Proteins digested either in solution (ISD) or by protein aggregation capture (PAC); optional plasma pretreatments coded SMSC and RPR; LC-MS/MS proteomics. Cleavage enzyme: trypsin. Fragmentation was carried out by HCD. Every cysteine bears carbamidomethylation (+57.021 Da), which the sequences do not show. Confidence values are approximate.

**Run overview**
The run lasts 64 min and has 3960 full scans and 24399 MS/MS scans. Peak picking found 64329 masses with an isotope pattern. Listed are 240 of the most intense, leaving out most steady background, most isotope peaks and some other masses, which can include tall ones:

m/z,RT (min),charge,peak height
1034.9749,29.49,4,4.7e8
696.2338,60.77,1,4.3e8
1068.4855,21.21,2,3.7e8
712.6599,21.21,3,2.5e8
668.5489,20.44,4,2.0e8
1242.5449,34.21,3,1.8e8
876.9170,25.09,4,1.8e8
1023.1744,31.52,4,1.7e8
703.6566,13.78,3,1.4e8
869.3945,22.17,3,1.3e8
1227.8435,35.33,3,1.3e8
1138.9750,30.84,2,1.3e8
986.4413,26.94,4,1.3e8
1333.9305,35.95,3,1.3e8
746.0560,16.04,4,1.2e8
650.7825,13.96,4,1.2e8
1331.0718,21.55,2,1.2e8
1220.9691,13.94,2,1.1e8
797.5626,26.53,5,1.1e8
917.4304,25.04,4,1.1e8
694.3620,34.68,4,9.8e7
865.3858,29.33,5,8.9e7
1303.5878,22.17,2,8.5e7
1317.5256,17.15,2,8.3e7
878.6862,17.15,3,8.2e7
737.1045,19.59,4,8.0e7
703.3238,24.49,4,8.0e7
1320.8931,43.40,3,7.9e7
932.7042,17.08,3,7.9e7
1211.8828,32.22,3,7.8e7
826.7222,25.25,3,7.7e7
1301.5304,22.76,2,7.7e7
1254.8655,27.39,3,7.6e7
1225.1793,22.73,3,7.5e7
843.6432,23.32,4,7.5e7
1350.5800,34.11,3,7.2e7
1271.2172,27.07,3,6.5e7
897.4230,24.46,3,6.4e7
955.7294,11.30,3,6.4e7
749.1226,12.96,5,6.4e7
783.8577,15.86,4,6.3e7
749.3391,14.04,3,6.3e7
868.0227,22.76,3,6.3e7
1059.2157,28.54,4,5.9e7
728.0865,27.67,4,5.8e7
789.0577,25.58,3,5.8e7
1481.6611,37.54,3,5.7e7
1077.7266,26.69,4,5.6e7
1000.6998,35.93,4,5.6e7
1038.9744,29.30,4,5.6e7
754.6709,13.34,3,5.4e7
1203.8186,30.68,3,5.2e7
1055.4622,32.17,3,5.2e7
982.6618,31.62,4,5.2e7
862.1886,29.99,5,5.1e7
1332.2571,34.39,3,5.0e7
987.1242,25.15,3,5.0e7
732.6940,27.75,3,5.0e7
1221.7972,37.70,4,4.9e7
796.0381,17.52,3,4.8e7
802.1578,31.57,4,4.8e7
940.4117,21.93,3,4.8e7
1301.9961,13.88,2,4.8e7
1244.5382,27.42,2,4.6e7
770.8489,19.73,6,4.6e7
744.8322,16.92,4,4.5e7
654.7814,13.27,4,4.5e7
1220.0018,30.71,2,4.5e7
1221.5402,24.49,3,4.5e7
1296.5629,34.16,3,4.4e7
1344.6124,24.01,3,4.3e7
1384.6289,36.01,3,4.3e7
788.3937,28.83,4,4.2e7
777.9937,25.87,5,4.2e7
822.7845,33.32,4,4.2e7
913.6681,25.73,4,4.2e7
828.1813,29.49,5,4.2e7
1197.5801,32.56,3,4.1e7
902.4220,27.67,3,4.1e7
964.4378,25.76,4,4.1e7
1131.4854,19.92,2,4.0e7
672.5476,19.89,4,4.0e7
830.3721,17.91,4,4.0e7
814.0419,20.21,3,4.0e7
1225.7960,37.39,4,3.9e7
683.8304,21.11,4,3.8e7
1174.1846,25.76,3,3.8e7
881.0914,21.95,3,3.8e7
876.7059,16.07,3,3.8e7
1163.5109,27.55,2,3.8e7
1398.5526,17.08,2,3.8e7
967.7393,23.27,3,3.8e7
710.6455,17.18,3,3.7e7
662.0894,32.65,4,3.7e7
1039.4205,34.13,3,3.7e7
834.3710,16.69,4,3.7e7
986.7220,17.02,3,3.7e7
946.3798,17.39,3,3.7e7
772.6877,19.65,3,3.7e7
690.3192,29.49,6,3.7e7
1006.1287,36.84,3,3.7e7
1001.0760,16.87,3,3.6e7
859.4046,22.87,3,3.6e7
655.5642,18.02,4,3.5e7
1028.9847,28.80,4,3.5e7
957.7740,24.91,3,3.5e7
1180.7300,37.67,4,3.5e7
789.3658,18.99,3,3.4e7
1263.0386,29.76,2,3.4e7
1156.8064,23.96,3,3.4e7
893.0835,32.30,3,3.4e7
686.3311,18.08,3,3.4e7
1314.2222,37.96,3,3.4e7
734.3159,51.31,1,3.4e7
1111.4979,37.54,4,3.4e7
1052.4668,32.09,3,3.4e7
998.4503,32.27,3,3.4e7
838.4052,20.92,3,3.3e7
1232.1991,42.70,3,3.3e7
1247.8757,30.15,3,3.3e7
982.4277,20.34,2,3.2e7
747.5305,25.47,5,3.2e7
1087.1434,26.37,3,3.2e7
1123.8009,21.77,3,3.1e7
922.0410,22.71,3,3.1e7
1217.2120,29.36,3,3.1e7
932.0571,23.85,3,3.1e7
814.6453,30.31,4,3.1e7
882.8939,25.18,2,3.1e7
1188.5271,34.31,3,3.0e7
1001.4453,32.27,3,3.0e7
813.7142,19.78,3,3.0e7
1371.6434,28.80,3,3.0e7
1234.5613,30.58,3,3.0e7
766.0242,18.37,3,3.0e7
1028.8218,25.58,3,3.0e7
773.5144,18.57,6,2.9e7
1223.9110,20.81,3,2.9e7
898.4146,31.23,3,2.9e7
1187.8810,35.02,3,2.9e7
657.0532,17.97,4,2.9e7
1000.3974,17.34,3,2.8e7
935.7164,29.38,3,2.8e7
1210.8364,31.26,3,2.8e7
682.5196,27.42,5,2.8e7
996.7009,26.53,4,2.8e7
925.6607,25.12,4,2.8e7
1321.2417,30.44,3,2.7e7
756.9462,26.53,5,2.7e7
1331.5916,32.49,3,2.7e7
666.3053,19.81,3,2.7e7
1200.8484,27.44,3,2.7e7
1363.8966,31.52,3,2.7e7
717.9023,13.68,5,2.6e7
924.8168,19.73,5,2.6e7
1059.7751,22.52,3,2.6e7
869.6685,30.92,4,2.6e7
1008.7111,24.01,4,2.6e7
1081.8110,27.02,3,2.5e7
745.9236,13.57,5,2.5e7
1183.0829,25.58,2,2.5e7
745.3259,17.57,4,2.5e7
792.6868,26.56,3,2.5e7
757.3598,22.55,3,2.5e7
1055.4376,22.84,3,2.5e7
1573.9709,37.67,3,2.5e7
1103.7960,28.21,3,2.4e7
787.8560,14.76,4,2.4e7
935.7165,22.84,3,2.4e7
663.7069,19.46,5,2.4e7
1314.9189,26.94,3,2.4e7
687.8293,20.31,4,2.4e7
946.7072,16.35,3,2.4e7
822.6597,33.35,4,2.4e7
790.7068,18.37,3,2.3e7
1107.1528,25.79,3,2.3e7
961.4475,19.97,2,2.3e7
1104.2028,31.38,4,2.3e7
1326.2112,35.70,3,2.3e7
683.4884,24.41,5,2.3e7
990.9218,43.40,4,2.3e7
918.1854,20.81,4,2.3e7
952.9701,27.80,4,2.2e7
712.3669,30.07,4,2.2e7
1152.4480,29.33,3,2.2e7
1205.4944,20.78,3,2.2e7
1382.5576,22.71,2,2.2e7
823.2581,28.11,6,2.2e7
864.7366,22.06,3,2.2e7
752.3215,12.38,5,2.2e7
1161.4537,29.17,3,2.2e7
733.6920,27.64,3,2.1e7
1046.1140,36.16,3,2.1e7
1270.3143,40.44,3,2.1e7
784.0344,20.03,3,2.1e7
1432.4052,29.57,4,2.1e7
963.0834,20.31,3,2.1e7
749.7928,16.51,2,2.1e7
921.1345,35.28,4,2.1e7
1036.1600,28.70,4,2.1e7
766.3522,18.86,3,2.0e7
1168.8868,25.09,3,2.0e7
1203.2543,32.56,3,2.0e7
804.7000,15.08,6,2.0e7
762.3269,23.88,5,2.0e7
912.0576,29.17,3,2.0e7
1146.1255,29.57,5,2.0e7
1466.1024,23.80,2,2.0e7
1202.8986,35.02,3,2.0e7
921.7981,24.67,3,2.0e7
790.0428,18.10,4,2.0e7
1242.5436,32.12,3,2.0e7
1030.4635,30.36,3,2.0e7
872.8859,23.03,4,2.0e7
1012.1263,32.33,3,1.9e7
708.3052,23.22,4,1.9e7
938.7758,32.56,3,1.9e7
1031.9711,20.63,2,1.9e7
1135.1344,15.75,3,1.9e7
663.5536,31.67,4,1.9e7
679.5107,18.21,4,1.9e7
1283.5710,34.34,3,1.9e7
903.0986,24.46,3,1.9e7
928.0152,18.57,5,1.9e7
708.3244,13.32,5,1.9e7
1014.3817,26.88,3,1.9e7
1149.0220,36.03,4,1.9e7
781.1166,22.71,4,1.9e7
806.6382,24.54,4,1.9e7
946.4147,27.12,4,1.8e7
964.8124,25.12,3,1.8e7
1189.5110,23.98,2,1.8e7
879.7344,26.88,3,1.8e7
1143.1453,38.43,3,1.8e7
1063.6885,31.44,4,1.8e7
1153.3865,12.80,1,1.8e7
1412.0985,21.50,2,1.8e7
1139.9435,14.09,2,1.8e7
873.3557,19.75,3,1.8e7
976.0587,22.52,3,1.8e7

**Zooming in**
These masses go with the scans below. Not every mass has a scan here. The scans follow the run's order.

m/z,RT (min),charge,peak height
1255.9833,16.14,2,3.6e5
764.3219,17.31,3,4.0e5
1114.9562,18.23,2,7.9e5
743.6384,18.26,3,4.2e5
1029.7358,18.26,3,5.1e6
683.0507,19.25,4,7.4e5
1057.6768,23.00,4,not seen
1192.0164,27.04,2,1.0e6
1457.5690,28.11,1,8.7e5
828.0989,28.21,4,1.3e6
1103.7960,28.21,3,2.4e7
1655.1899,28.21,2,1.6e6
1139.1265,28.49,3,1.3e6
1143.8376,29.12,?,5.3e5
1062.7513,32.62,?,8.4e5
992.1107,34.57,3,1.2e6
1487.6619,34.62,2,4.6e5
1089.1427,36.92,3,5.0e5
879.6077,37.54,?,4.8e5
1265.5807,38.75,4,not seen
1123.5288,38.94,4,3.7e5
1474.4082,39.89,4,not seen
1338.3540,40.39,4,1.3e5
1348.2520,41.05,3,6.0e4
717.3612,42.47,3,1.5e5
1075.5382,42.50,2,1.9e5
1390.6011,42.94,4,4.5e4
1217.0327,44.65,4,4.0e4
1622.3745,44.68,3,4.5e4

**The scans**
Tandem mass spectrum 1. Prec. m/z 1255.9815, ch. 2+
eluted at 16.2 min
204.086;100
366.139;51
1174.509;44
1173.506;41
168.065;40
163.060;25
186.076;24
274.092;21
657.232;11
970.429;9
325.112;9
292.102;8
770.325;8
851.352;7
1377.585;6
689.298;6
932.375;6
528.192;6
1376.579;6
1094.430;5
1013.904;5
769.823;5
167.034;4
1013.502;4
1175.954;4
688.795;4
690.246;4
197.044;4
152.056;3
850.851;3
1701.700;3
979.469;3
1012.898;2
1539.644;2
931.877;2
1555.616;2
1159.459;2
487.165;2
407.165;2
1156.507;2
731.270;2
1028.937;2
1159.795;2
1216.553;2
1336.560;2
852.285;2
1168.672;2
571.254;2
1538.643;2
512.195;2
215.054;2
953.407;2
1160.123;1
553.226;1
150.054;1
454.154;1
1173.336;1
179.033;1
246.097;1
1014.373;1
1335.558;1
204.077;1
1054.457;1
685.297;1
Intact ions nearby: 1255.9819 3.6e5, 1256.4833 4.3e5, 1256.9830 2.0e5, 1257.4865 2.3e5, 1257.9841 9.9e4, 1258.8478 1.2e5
Matched peaks: 571.254 -> y4; 685.297 -> y5 +N; 168.065 -> oxonium HexNAc-2H2O; 186.076 -> oxonium HexNAc-H2O; 204.086 -> oxonium HexNAc; 366.139 -> oxonium HexHexNAc; 528.192 -> oxonium Hex2HexNAc; 688.795 -> Y2^2; 769.823 -> Y3^2; 850.851 -> Y4^2; 931.877 -> Y5^2; 970.429 -> Y0; 1173.506 -> Y1; 1376.579 -> Y2; 1538.643 -> Y3; 689.298 -> Y2^2 isotope; 770.325 -> Y3^2 isotope; 1174.509 -> Y1 isotope; 1377.585 -> Y2 isotope; 1539.644 -> Y3 isotope
Best candidate: DAVNCTYK with an N-glycan of about 1541 Da, composition not settled
Chance of being right: 90%
Close rivals: nothing close

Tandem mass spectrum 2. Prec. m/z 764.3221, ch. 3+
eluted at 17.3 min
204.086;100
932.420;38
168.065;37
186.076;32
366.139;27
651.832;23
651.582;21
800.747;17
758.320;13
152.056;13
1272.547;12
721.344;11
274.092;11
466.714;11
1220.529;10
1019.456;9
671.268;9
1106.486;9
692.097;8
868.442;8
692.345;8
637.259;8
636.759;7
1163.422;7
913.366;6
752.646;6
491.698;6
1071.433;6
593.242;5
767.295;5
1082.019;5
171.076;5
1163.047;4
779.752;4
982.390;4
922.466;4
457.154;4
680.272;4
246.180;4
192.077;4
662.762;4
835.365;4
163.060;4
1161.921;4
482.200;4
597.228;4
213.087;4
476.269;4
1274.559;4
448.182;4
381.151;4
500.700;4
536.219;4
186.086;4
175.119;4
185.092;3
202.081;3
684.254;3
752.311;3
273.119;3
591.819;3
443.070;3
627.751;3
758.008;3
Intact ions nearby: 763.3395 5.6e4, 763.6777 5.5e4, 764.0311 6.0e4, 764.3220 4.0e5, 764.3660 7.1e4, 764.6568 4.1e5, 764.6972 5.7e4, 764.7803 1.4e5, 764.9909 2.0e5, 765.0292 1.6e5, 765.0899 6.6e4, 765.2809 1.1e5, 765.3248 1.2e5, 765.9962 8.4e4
Matched peaks: 246.180 -> y2 +VK; 476.269 -> y4 +TE; 835.365 -> y7 +DED; 932.420 -> y8 +P; 466.714 -> y8^2; 1019.456 -> y9 +S; 1106.486 -> y10 +S; 1220.529 -> y11 +N; 381.151 -> b3 +DQH; 482.200 -> b4 +T; 597.228 -> b5 +D; 684.254 -> b6 +S; 913.366 -> b8 +TQ; 500.700 -> b9^2 +S; 1071.433 -> b10 +A; 536.219 -> b10^2; 593.242 -> b11^2 +N; 636.759 -> b12^2 +S; 680.272 -> b13^2 +S; 767.295 -> b7-18; 448.182 -> b8-18^2; 982.390 -> b9-18; 491.698 -> b9-18^2; 627.751 -> b12-18^2; 671.268 -> b13-18^2; 758.320 -> p-18^3; 273.119 -> internal SAN; 457.154 -> internal PDED; 637.259 -> b12^2 isotope
Best candidate: DQHTDSTQSANSSPDEDTEVK
Chance of being right: 99%
Close rivals: nothing close

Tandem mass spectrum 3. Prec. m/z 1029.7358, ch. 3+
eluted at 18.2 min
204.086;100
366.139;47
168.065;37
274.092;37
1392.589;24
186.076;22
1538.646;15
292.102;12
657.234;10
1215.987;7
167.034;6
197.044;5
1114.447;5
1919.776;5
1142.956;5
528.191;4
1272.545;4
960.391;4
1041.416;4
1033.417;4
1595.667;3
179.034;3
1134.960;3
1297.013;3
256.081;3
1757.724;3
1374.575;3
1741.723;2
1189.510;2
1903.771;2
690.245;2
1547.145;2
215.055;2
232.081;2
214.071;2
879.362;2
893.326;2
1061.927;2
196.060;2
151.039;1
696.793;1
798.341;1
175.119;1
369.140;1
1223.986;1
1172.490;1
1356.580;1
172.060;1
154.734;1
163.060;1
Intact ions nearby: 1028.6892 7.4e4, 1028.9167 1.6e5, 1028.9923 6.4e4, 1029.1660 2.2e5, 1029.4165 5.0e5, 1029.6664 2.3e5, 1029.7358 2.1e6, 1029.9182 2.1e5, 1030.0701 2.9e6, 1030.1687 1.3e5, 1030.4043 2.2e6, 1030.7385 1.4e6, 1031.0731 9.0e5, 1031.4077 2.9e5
Matched peaks: no ion series assigned
Best candidate: no peptide assigned

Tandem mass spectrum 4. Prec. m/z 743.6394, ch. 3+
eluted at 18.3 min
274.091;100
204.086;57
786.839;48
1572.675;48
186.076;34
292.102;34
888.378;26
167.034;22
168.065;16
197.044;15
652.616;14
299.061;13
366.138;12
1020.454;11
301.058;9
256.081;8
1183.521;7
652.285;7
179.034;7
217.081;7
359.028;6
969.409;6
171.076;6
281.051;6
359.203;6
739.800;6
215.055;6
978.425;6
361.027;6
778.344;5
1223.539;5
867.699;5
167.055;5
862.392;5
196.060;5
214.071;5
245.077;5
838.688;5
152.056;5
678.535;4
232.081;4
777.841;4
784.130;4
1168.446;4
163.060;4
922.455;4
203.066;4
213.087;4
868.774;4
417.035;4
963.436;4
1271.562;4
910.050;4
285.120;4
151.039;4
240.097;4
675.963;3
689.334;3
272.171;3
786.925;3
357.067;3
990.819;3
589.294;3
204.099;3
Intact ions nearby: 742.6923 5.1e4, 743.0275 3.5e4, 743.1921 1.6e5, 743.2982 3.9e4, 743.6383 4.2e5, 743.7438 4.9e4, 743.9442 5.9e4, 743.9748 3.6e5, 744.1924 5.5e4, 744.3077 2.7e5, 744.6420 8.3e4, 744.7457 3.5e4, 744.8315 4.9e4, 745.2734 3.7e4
Matched peaks: 272.171 -> y2 +PR; 359.203 -> y3 +S; 589.294 -> y5 +TE; 862.392 -> y8 +GSE; 963.436 -> y9 +T; 1020.454 -> y10 +G; 1183.521 -> y11 +Y; 285.120 -> b4-18; 168.065 -> oxonium HexNAc-2H2O; 186.076 -> oxonium HexNAc-H2O; 204.086 -> oxonium HexNAc; 274.091 -> oxonium NeuAc-H2O; 292.102 -> oxonium NeuAc; 366.138 -> oxonium HexHexNAc; 786.839 -> Y0^2; 888.378 -> Y1^2; 1572.675 -> Y0; 217.081 -> internal SE
Best candidate: GGSTSYGTGSETESPR, carrying O-linked sugar of composition HexNAc1Hex1NeuAc1 (+656.228 Da) at an undetermined site
Chance of being right: 90%
Close rivals: nothing close

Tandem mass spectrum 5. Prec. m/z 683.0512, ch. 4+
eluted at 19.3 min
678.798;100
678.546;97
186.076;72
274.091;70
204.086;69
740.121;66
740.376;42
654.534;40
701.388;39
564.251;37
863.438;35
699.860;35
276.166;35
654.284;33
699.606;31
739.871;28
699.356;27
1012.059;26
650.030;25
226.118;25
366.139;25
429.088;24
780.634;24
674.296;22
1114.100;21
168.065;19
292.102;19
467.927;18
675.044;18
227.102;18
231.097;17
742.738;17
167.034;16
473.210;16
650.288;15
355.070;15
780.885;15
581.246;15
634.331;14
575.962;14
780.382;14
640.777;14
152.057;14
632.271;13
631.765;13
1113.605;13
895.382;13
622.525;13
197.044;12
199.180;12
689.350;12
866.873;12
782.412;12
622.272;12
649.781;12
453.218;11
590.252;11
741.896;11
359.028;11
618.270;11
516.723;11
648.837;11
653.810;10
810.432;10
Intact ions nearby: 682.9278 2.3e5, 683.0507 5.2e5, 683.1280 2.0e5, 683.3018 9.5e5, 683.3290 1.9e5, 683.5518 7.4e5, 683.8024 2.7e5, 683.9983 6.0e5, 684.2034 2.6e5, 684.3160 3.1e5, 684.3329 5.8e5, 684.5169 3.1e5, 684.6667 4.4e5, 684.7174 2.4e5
Matched peaks: 590.252 -> b10^2; 640.777 -> b11^2 +T; 226.118 -> y2-18; 227.102 -> y2-17; 564.251 -> y5-18; 895.382 -> b8-18; 516.723 -> b9-18^2; 581.246 -> b10-18^2; 631.765 -> b11-18^2; 866.873 -> b16-18^2; 231.097 -> a2; 678.546 -> p-18^4; 678.798 -> p-17^4; 632.271 -> b11-18^2 isotope
Best candidate: EEDSHTTLHETPTTGNHYPSNHQP
Chance of being right: 60%
Close rivals: anything else - 40%

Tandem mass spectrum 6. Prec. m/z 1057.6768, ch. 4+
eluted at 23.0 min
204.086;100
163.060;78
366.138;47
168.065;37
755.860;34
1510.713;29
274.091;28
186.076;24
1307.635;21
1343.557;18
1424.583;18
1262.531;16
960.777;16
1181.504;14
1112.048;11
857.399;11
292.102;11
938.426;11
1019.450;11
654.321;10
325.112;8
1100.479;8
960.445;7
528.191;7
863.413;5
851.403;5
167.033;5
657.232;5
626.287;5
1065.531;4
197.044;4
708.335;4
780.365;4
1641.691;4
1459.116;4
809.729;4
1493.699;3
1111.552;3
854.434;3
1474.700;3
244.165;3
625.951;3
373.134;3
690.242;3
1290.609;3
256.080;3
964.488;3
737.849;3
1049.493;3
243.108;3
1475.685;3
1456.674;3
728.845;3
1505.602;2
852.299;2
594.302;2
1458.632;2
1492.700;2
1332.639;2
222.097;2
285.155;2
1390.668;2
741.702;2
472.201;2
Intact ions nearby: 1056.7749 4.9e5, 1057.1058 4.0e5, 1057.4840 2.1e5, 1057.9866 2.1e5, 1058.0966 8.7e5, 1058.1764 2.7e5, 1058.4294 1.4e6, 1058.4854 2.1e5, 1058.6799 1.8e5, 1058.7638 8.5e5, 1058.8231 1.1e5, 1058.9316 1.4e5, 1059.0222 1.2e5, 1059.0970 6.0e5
Matched peaks: 594.302 -> y4; 780.365 -> y6 +GE; 851.403 -> y7 +A; 964.488 -> y8 +L; 1065.531 -> y9 +T; 243.108 -> b2 +NQ; 168.065 -> oxonium HexNAc-2H2O; 186.076 -> oxonium HexNAc-H2O; 204.086 -> oxonium HexNAc; 274.091 -> oxonium NeuAc-H2O; 292.102 -> oxonium NeuAc; 366.138 -> oxonium HexHexNAc; 528.191 -> oxonium Hex2HexNAc; 625.951 -> Y3^3; 654.321 -> Y0^2; 657.232 -> oxonium HexHexNAcNeuAc; 755.860 -> Y1^2; 857.399 -> Y2^2; 938.426 -> Y3^2; 1019.450 -> Y4^2; 1100.479 -> Y5^2; 1307.635 -> Y0; 1510.713 -> Y1; 626.287 -> Y3^3 isotope
Best candidate: NQTLAGEYFHK, glycosylated (about 2920 Da of glycan, composition uncertain)
Chance of being right: 90%
Close rivals: nothing close

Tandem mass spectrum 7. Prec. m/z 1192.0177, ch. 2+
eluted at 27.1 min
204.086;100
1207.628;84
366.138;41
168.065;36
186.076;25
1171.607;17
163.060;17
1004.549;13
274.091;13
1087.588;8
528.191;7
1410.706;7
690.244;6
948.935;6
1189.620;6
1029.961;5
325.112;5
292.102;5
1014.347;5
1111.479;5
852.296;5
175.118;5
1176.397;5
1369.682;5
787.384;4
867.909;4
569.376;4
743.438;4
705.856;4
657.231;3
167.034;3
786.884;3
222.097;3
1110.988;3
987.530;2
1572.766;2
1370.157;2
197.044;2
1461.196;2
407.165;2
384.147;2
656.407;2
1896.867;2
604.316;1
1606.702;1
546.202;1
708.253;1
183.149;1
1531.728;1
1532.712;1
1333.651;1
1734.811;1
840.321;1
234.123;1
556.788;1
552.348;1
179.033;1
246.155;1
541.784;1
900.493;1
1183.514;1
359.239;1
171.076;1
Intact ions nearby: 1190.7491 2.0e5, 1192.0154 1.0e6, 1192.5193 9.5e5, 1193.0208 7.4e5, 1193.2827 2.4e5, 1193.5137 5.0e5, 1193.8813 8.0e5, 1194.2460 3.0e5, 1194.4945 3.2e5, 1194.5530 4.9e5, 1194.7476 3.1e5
Matched peaks: 175.118 -> y1 +R; 246.155 -> y2 +A; 359.239 -> y3 +L; 569.376 -> y5 +PI; 656.407 -> y6 +S; 743.438 -> y7 +S; 552.348 -> y5-17; 234.123 -> a2; 168.065 -> oxonium HexNAc-2H2O; 186.076 -> oxonium HexNAc-H2O; 204.086 -> oxonium HexNAc; 366.138 -> oxonium HexHexNAc; 528.191 -> oxonium Hex2HexNAc; 604.316 -> Y1^2; 705.856 -> Y2^2; 786.884 -> Y3^2; 867.909 -> Y4^2; 948.935 -> Y5^2; 1004.549 -> Y0; 1207.628 -> Y1; 1410.706 -> Y2; 1572.766 -> Y3; 1734.811 -> Y4; 1896.867 -> Y5; 787.384 -> Y3^2 isotope
Best candidate: NFSSPILAR carrying about 1378 Da of N-glycan of unsettled composition
Chance of being right: 90%
Close rivals: nothing close

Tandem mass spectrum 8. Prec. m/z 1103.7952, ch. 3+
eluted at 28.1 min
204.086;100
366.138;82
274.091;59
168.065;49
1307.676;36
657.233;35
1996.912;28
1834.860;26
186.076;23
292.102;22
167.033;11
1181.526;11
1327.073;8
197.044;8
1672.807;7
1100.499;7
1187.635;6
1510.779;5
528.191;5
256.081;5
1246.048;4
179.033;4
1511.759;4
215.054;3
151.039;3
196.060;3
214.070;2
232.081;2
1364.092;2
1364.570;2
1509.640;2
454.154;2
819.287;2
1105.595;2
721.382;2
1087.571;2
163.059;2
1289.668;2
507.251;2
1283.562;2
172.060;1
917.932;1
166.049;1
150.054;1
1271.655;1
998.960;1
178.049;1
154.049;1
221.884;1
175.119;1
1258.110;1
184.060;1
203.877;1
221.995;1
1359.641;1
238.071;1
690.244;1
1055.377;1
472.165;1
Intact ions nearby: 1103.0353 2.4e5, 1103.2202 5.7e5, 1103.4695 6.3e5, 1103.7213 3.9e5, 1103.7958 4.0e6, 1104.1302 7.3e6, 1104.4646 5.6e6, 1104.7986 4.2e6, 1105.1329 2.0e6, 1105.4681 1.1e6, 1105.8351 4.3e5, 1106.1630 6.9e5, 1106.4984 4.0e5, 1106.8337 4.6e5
Matched peaks: 175.119 -> y1 +R; 507.251 -> y5; 721.382 -> y7 +TL; 168.065 -> oxonium HexNAc-2H2O; 186.076 -> oxonium HexNAc-H2O; 204.086 -> oxonium HexNAc; 274.091 -> oxonium NeuAc-H2O; 292.102 -> oxonium NeuAc; 366.138 -> oxonium HexHexNAc; 528.191 -> oxonium Hex2HexNAc; 657.233 -> oxonium HexHexNAcNeuAc; 917.932 -> Y4^2; 998.960 -> Y5^2; 1307.676 -> Y1; 1510.779 -> Y2; 1672.807 -> Y3; 1834.860 -> Y4; 1996.912 -> Y5
Best candidate: GLN(HexNAc4Hex5NeuAc2)VTLSSTGR
Chance of being right: 90%
Close rivals: nothing close

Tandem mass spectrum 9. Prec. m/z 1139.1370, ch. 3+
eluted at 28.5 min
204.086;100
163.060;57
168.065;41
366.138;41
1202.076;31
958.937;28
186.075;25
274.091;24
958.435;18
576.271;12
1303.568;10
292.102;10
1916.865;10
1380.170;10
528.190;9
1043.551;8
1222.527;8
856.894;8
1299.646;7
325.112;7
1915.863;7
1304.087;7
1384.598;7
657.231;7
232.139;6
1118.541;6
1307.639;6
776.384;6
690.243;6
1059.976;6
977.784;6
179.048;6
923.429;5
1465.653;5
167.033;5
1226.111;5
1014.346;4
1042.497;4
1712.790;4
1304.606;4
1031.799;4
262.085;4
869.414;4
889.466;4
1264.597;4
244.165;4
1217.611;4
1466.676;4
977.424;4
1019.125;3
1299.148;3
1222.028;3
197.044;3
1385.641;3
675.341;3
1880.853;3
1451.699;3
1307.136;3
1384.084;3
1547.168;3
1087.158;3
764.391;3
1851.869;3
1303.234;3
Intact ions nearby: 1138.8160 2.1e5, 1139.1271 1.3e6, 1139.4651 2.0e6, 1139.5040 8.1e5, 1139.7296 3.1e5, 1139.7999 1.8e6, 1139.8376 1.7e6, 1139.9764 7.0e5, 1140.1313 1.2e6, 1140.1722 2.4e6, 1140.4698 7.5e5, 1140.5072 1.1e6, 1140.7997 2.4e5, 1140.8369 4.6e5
Matched peaks: 232.139 -> y2 +GR; 576.271 -> y5 +TQD; 675.341 -> y6 +V; 776.384 -> y7 +T; 889.466 -> y8 +L; 1118.541 -> y10 +ND; 1217.611 -> y11 +V; 1451.699 -> y13 +SF; 262.085 -> b2 +NM(ox); 168.065 -> oxonium HexNAc-2H2O; 186.075 -> oxonium HexNAc-H2O; 204.086 -> oxonium HexNAc; 366.138 -> oxonium HexHexNAc; 528.190 -> oxonium Hex2HexNAc; 856.894 -> Y0^2; 958.435 -> Y1^2; 1059.976 -> Y2^2; 1222.028 -> Y4^2; 1712.790 -> Y0; 1915.863 -> Y1; 958.937 -> Y1^2 isotope; 1222.527 -> Y4^2 isotope; 1916.865 -> Y1 isotope
Best candidate: NM(ox)SFVNDLTVTQDGR, glycosylated (about 1703 Da of glycan, composition uncertain)
Chance of being right: 90%
Close rivals: nothing close

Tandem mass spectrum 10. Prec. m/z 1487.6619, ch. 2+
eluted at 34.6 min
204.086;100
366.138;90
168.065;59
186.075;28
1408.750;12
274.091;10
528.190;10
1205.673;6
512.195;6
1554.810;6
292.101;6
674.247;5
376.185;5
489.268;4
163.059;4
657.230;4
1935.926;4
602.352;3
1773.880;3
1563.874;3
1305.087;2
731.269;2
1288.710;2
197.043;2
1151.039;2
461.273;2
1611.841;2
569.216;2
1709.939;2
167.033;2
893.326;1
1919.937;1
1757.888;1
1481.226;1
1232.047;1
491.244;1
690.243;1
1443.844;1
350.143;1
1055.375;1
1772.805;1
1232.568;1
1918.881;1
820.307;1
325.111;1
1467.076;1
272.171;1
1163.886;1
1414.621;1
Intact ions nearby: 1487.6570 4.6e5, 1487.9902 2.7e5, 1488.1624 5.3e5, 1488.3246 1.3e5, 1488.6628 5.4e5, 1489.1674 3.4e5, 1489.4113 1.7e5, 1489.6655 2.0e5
Matched peaks: 491.244 -> y4; 376.185 -> b3 +LDF; 489.268 -> b4 +I; 602.352 -> b5 +I; 461.273 -> a4; 168.065 -> oxonium HexNAc-2H2O; 186.075 -> oxonium HexNAc-H2O; 204.086 -> oxonium HexNAc; 366.138 -> oxonium HexHexNAc; 512.195 -> oxonium HexHexNAcFuc; 528.190 -> oxonium Hex2HexNAc; 1205.673 -> Y0; 1408.750 -> Y1; 1554.810 -> Y1+Fuc; 1611.841 -> Y2; 1757.888 -> Y2+Fuc; 1773.880 -> Y3; 1935.926 -> Y4
Best candidate: LDFIILNETK plus an N-glycan near 1769 Da; its composition is open
Chance of being right: 90%
Close rivals: nothing close

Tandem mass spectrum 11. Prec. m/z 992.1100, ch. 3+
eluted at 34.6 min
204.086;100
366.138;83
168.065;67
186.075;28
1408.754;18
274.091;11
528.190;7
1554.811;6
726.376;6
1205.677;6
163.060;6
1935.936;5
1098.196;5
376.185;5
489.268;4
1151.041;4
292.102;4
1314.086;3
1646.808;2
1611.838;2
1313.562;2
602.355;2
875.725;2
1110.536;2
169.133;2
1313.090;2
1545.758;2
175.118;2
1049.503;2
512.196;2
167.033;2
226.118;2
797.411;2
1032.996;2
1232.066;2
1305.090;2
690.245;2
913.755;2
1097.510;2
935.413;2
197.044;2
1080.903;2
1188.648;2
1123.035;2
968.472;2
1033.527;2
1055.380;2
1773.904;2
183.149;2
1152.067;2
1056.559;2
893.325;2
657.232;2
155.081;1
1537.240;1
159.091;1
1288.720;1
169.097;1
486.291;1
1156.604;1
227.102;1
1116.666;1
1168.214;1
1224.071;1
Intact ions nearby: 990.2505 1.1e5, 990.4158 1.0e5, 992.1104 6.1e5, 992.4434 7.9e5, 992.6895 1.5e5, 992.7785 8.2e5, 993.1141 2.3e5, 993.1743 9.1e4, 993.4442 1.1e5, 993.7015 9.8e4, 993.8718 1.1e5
Matched peaks: 376.185 -> b3 +LDF; 489.268 -> b4 +I; 602.355 -> b5 +I; 168.065 -> oxonium HexNAc-2H2O; 186.075 -> oxonium HexNAc-H2O; 204.086 -> oxonium HexNAc; 366.138 -> oxonium HexHexNAc; 512.196 -> oxonium HexHexNAcFuc; 528.190 -> oxonium Hex2HexNAc; 968.472 -> Y4^2; 1049.503 -> Y5^2; 1205.677 -> Y0; 1408.754 -> Y1; 1554.811 -> Y1+Fuc; 1611.838 -> Y2; 1773.904 -> Y3; 1935.936 -> Y4
Best candidate: LDFIILNETK carrying about 1769 Da of N-glycan of unsettled composition
Chance of being right: 90%
Close rivals: nothing close

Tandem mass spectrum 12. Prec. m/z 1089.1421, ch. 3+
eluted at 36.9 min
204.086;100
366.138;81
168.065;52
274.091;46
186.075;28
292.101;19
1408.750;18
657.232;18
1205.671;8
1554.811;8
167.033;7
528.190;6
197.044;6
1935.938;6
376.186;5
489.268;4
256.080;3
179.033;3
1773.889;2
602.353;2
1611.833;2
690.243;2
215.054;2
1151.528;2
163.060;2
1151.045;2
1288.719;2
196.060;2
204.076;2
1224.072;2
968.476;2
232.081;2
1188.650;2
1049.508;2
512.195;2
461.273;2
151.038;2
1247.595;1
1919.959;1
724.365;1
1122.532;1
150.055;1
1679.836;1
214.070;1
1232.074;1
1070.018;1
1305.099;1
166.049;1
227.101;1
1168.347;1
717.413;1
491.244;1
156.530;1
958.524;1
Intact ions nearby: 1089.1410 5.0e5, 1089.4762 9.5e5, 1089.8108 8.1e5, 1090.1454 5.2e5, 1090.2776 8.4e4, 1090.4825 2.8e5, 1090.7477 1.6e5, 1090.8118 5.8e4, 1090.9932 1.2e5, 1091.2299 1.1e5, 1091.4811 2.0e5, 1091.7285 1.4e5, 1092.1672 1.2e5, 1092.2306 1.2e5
Matched peaks: 491.244 -> y4; 717.413 -> y6 +IL; 376.186 -> b3 +LDF; 489.268 -> b4 +I; 602.353 -> b5 +I; 958.524 -> b8 +LNE; 461.273 -> a4; 168.065 -> oxonium HexNAc-2H2O; 186.075 -> oxonium HexNAc-H2O; 204.086 -> oxonium HexNAc; 274.091 -> oxonium NeuAc-H2O; 292.101 -> oxonium NeuAc; 366.138 -> oxonium HexHexNAc; 512.195 -> oxonium HexHexNAcFuc; 528.190 -> oxonium Hex2HexNAc; 657.232 -> oxonium HexHexNAcNeuAc; 968.476 -> Y4^2; 1205.671 -> Y0; 1408.750 -> Y1; 1554.811 -> Y1+Fuc; 1611.833 -> Y2; 1773.889 -> Y3; 1935.938 -> Y4
Best candidate: LDFIILN(HexNAc4Hex5Fuc1NeuAc1)ETK
Chance of being right: 90%
Close rivals: nothing close

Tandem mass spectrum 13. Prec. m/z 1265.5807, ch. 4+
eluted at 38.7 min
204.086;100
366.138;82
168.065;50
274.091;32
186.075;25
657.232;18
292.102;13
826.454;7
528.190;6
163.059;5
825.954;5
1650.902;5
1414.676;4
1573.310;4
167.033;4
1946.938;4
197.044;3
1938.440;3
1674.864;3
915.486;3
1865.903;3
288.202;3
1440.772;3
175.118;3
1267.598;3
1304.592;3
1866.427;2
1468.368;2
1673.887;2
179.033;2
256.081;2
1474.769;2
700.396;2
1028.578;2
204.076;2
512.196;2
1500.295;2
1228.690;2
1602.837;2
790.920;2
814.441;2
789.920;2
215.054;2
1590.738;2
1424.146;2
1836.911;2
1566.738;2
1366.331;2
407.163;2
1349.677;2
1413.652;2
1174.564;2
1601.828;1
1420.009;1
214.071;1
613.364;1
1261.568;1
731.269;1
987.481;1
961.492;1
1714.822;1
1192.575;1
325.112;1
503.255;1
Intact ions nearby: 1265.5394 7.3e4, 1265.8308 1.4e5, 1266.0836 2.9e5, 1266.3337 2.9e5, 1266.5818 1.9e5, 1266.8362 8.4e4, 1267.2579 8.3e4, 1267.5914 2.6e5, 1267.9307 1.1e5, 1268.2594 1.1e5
Matched peaks: 175.118 -> y1 +R; 288.202 -> y2 +L; 613.364 -> y5 +PVE; 700.396 -> y6 +S; 814.441 -> y7 +N; 915.486 -> y8 +T; 1028.578 -> y9 +L; 1228.690 -> y11 +TV; 1650.902 -> y15; 825.954 -> y15^2; 168.065 -> oxonium HexNAc-2H2O; 186.075 -> oxonium HexNAc-H2O; 204.086 -> oxonium HexNAc; 274.091 -> oxonium NeuAc-H2O; 292.102 -> oxonium NeuAc; 366.138 -> oxonium HexHexNAc; 512.196 -> oxonium HexHexNAcFuc; 528.190 -> oxonium Hex2HexNAc; 657.232 -> oxonium HexHexNAcNeuAc; 1500.295 -> Y1^2; 1573.310 -> Y1+Fuc^2; 1601.828 -> Y2^2; 1674.864 -> Y2+Fuc^2; 826.454 -> y15^2 isotope
Best candidate: RSN(HexNAc5Hex5Fuc1NeuAc1)YTPITNVPPEVTVLTNSPVELR
Chance of being right: 90%
Close rivals: nothing close

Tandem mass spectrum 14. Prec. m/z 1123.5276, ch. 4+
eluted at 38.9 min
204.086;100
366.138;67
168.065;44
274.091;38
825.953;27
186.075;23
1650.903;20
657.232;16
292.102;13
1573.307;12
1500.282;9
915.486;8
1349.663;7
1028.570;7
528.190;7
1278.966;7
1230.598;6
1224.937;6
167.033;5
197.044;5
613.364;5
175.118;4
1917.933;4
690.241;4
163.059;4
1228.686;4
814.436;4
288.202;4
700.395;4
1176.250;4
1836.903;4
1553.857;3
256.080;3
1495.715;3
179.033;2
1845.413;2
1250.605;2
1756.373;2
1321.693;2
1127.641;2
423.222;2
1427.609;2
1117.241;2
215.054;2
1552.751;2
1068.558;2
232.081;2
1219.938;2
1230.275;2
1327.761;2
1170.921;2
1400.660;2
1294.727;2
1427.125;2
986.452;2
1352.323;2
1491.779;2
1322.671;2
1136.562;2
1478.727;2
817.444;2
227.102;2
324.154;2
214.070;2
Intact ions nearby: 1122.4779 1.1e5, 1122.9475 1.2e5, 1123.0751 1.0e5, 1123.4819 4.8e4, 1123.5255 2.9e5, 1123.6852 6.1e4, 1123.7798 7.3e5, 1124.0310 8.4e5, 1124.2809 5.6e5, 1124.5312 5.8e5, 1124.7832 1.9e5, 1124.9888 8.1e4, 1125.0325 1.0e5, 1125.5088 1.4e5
Matched peaks: 175.118 -> y1 +R; 288.202 -> y2 +L; 613.364 -> y5 +PVE; 700.395 -> y6 +S; 814.436 -> y7 +N; 915.486 -> y8 +T; 1028.570 -> y9 +L; 1127.641 -> y10 +V; 1228.686 -> y11 +T; 1327.761 -> y12 +V; 1553.857 -> y14 +PE; 1650.903 -> y15 +P; 825.953 -> y15^2; 817.444 -> y15-17^2; 1322.671 -> b12-18; 168.065 -> oxonium HexNAc-2H2O; 186.075 -> oxonium HexNAc-H2O; 204.086 -> oxonium HexNAc; 274.091 -> oxonium NeuAc-H2O; 292.102 -> oxonium NeuAc; 366.138 -> oxonium HexHexNAc; 528.190 -> oxonium Hex2HexNAc; 657.232 -> oxonium HexHexNAcNeuAc; 1176.250 -> Y4^3; 1230.275 -> Y5^3; 1500.282 -> Y1^2; 1573.307 -> Y1+Fuc^2; 227.102 -> internal PE; 324.154 -> internal PPE; 423.222 -> internal VPPE
Best candidate: RSN(HexNAc3Hex4Fuc1NeuAc1)YTPITNVPPEVTVLTNSPVELR
Chance of being right: 90%
Close rivals: nothing close

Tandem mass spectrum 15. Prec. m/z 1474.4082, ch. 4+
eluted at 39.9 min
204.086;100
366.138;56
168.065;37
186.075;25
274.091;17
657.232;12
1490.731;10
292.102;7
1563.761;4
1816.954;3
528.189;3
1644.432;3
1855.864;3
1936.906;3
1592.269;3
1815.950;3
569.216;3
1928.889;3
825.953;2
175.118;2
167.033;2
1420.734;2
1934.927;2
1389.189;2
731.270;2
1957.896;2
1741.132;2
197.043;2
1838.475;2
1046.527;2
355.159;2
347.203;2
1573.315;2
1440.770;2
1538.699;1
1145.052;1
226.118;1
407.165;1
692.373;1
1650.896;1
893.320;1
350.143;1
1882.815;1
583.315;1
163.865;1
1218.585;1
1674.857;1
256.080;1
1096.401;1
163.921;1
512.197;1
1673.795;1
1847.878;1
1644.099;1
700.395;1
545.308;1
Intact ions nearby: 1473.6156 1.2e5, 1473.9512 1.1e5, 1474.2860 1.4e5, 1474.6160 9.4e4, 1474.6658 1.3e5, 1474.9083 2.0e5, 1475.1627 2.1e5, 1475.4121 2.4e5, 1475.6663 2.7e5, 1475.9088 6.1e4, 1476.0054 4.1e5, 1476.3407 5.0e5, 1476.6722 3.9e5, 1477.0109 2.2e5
Matched peaks: no ion series assigned
Best candidate: no peptide assigned

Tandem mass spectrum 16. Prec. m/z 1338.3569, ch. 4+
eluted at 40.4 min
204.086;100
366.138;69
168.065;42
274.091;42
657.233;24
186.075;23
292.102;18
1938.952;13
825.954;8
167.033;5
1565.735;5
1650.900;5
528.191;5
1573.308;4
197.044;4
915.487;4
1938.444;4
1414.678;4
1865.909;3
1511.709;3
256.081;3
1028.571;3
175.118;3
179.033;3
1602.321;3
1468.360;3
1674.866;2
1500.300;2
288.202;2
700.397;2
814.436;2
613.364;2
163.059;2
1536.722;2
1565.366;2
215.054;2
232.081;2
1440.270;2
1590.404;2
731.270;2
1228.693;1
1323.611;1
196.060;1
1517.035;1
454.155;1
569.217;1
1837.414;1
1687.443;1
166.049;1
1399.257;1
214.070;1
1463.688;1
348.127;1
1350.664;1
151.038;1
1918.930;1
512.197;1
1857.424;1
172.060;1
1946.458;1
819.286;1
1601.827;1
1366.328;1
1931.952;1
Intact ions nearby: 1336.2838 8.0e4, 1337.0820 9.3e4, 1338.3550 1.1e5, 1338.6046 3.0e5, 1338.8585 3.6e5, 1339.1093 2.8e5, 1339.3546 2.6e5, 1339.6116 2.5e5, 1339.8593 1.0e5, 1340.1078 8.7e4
Matched peaks: 175.118 -> y1 +R; 288.202 -> y2 +L; 613.364 -> y5 +PVE; 700.397 -> y6 +S; 814.436 -> y7 +N; 915.487 -> y8 +T; 1028.571 -> y9 +L; 1228.693 -> y11 +TV; 1650.900 -> y15; 825.954 -> y15^2; 168.065 -> oxonium HexNAc-2H2O; 186.075 -> oxonium HexNAc-H2O; 204.086 -> oxonium HexNAc; 274.091 -> oxonium NeuAc-H2O; 292.102 -> oxonium NeuAc; 366.138 -> oxonium HexHexNAc; 512.197 -> oxonium HexHexNAcFuc; 528.191 -> oxonium Hex2HexNAc; 657.233 -> oxonium HexHexNAcNeuAc; 1573.308 -> Y1+Fuc^2; 1601.827 -> Y2^2; 1602.321 -> Y2^2 isotope
Best candidate: RSN(HexNAc5Hex5Fuc1NeuAc2)YTPITNVPPEVTVLTNSPVELR
Chance of being right: 90%
Close rivals: nothing close

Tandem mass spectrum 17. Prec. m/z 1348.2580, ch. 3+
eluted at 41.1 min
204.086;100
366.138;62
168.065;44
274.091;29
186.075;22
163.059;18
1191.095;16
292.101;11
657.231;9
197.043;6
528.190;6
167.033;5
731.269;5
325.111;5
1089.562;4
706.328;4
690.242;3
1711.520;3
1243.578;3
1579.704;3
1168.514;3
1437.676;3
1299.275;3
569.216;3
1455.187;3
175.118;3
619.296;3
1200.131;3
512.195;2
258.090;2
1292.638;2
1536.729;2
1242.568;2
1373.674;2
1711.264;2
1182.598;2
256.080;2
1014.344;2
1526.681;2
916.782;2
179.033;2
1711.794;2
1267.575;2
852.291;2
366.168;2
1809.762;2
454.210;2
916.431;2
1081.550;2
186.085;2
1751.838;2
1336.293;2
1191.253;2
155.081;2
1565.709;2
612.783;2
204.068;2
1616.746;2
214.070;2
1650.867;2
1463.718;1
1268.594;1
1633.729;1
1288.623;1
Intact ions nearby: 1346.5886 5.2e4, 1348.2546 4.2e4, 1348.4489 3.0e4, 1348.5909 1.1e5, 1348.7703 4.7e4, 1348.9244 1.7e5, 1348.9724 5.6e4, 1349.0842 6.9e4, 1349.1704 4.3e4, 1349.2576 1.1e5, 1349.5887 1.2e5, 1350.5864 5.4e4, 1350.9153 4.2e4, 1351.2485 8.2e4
Matched peaks: no ion series assigned
Best candidate: not identified

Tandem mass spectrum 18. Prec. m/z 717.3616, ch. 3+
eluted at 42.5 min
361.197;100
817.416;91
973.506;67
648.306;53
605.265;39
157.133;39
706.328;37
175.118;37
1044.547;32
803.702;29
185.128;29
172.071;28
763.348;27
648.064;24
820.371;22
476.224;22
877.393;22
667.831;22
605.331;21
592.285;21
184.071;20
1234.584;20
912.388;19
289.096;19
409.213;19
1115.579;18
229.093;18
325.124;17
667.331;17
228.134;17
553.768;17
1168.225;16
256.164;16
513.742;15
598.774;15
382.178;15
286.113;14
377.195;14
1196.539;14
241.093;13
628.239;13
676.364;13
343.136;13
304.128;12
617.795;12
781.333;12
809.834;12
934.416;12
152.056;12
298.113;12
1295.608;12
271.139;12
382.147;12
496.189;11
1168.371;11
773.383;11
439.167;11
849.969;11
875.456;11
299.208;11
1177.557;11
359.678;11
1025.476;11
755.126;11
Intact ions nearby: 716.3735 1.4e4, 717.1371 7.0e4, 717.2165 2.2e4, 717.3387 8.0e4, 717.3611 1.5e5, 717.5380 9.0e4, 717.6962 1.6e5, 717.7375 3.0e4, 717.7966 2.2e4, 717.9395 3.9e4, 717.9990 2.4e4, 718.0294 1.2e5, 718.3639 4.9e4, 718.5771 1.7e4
Matched peaks: 175.118 -> y1 +R; 361.197 -> y2 +W; 476.224 -> y3 +D; 605.265 -> y4 +E; 359.678 -> y5^2 +I; 817.416 -> y6 +V; 409.213 -> y6^2; 973.506 -> y8 +GV; 1044.547 -> y9 +A; 1115.579 -> y10 +A; 185.128 -> b2 +AL; 256.164 -> b3 +A; 605.331 -> b6 +SYV; 676.364 -> b7 +A; 1177.557 -> b12; 1234.584 -> b13 +G; 157.133 -> a2; 228.134 -> internal AGV; 271.139 -> internal QAA; 289.096 -> internal CQ
Best candidate: ALASYVAACQAAGVVIEDWR
Chance of being right: 99%
Close rivals: nothing close

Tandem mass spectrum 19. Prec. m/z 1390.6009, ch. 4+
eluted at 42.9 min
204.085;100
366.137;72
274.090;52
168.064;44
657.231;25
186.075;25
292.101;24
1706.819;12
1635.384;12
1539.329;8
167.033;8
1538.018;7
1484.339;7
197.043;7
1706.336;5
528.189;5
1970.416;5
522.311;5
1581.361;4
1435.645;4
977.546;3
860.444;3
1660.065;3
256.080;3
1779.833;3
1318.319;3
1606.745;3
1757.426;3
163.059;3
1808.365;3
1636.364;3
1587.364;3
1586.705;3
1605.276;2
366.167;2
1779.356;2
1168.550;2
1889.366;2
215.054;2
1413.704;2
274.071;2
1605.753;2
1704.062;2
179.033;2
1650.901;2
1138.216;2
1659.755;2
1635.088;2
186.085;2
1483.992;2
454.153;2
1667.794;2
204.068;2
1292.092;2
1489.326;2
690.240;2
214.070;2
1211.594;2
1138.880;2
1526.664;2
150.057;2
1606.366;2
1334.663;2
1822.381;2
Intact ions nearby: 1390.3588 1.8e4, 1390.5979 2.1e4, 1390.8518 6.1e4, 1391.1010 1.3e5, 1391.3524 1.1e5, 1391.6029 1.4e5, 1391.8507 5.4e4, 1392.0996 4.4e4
Matched peaks: no ion series assigned
Best candidate: unassigned

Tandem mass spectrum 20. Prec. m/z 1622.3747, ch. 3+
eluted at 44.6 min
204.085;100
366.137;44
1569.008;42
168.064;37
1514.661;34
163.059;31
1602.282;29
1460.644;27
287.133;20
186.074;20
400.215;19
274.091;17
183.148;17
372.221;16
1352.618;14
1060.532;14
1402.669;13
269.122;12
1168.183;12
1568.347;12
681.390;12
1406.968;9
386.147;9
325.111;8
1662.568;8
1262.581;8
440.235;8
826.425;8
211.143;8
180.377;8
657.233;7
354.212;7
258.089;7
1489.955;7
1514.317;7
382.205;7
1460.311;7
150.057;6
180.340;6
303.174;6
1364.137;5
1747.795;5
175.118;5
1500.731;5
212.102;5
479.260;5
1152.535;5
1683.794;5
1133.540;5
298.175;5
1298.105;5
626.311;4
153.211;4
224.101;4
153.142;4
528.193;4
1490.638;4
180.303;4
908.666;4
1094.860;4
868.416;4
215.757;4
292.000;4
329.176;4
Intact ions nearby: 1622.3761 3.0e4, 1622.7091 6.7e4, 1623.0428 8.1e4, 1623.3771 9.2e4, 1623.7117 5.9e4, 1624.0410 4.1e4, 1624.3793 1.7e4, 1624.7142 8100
Matched peaks: 175.118 -> y1 +R; 303.174 -> y2 +Q; 440.235 -> y3 +H; 626.311 -> y4 +W; 826.425 -> y6 +SL; 1060.532 -> y8 +SF; 287.133 -> b4; 400.215 -> b5 +L; 681.390 -> b8 +PIA; 212.102 -> b3-18; 269.122 -> b4-18; 382.205 -> b5-18; 479.260 -> b6-18; 372.221 -> a5; 168.064 -> oxonium HexNAc-2H2O; 186.074 -> oxonium HexNAc-H2O; 204.085 -> oxonium HexNAc; 366.137 -> oxonium HexHexNAc; 528.193 -> oxonium Hex2HexNAc; 1500.731 -> Y0^2; 1602.282 -> Y1^2; 183.148 -> internal LP-28; 211.143 -> internal LP; 258.089 -> internal PC; 386.147 -> internal APCG
Best candidate: SAAGLPIAPCGAIANSLFN(HexNAc2Hex9)DSFSLWHQR
Chance of being right: 90%
Close rivals: nothing close

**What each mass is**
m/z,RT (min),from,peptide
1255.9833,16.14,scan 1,DAVNCTYK carrying about 1541 Da of N-glycan of unsettled composition
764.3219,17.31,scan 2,DQHTDSTQSANSSPDEDTEVK
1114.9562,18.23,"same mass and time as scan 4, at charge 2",GGSTSYGTGSETESPR with O-linked sugar of composition HexNAc1Hex1NeuAc1 (+656.228 Da) (unlocalised)
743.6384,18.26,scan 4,"GGSTSYGTGSETESPR and O-linked sugar of composition HexNAc1Hex1NeuAc1 (+656.228 Da), position not fixed by the fragments"
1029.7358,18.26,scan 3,unknown
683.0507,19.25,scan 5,EEDSHTTLHETPTTGNHYPSNHQP (uncertain)
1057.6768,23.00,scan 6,NQTLAGEYFHK plus an N-glycan near 2920 Da; its composition is open
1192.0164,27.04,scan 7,NFSSPILAR carrying about 1378 Da of N-glycan of unsettled composition
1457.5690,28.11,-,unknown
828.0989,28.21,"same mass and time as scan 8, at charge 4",GLN(HexNAc4Hex5NeuAc2)VTLSSTGR
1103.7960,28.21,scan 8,GLN(HexNAc4Hex5NeuAc2)VTLSSTGR
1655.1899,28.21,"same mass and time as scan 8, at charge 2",GLN(HexNAc4Hex5NeuAc2)VTLSSTGR
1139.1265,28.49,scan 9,"NM(ox)SFVNDLTVTQDGR, glycosylated (about 1703 Da of glycan, composition uncertain)"
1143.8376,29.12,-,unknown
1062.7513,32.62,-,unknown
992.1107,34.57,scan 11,LDFIILNETK plus an N-glycan near 1769 Da; its composition is open
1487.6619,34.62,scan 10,LDFIILNETK carrying about 1769 Da of N-glycan of unsettled composition
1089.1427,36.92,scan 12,LDFIILN(HexNAc4Hex5Fuc1NeuAc1)ETK
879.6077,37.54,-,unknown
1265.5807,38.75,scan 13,RSN(HexNAc5Hex5Fuc1NeuAc1)YTPITNVPPEVTVLTNSPVELR
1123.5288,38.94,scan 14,RSN(HexNAc3Hex4Fuc1NeuAc1)YTPITNVPPEVTVLTNSPVELR
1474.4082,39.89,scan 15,unknown
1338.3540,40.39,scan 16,RSN(HexNAc5Hex5Fuc1NeuAc2)YTPITNVPPEVTVLTNSPVELR
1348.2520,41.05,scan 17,unknown
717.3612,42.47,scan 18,ALASYVAACQAAGVVIEDWR
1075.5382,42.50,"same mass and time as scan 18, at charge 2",ALASYVAACQAAGVVIEDWR
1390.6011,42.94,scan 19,unknown
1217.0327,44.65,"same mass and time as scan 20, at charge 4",SAAGLPIAPCGAIANSLFN(HexNAc2Hex9)DSFSLWHQR
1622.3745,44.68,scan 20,SAAGLPIAPCGAIANSLFN(HexNAc2Hex9)DSFSLWHQR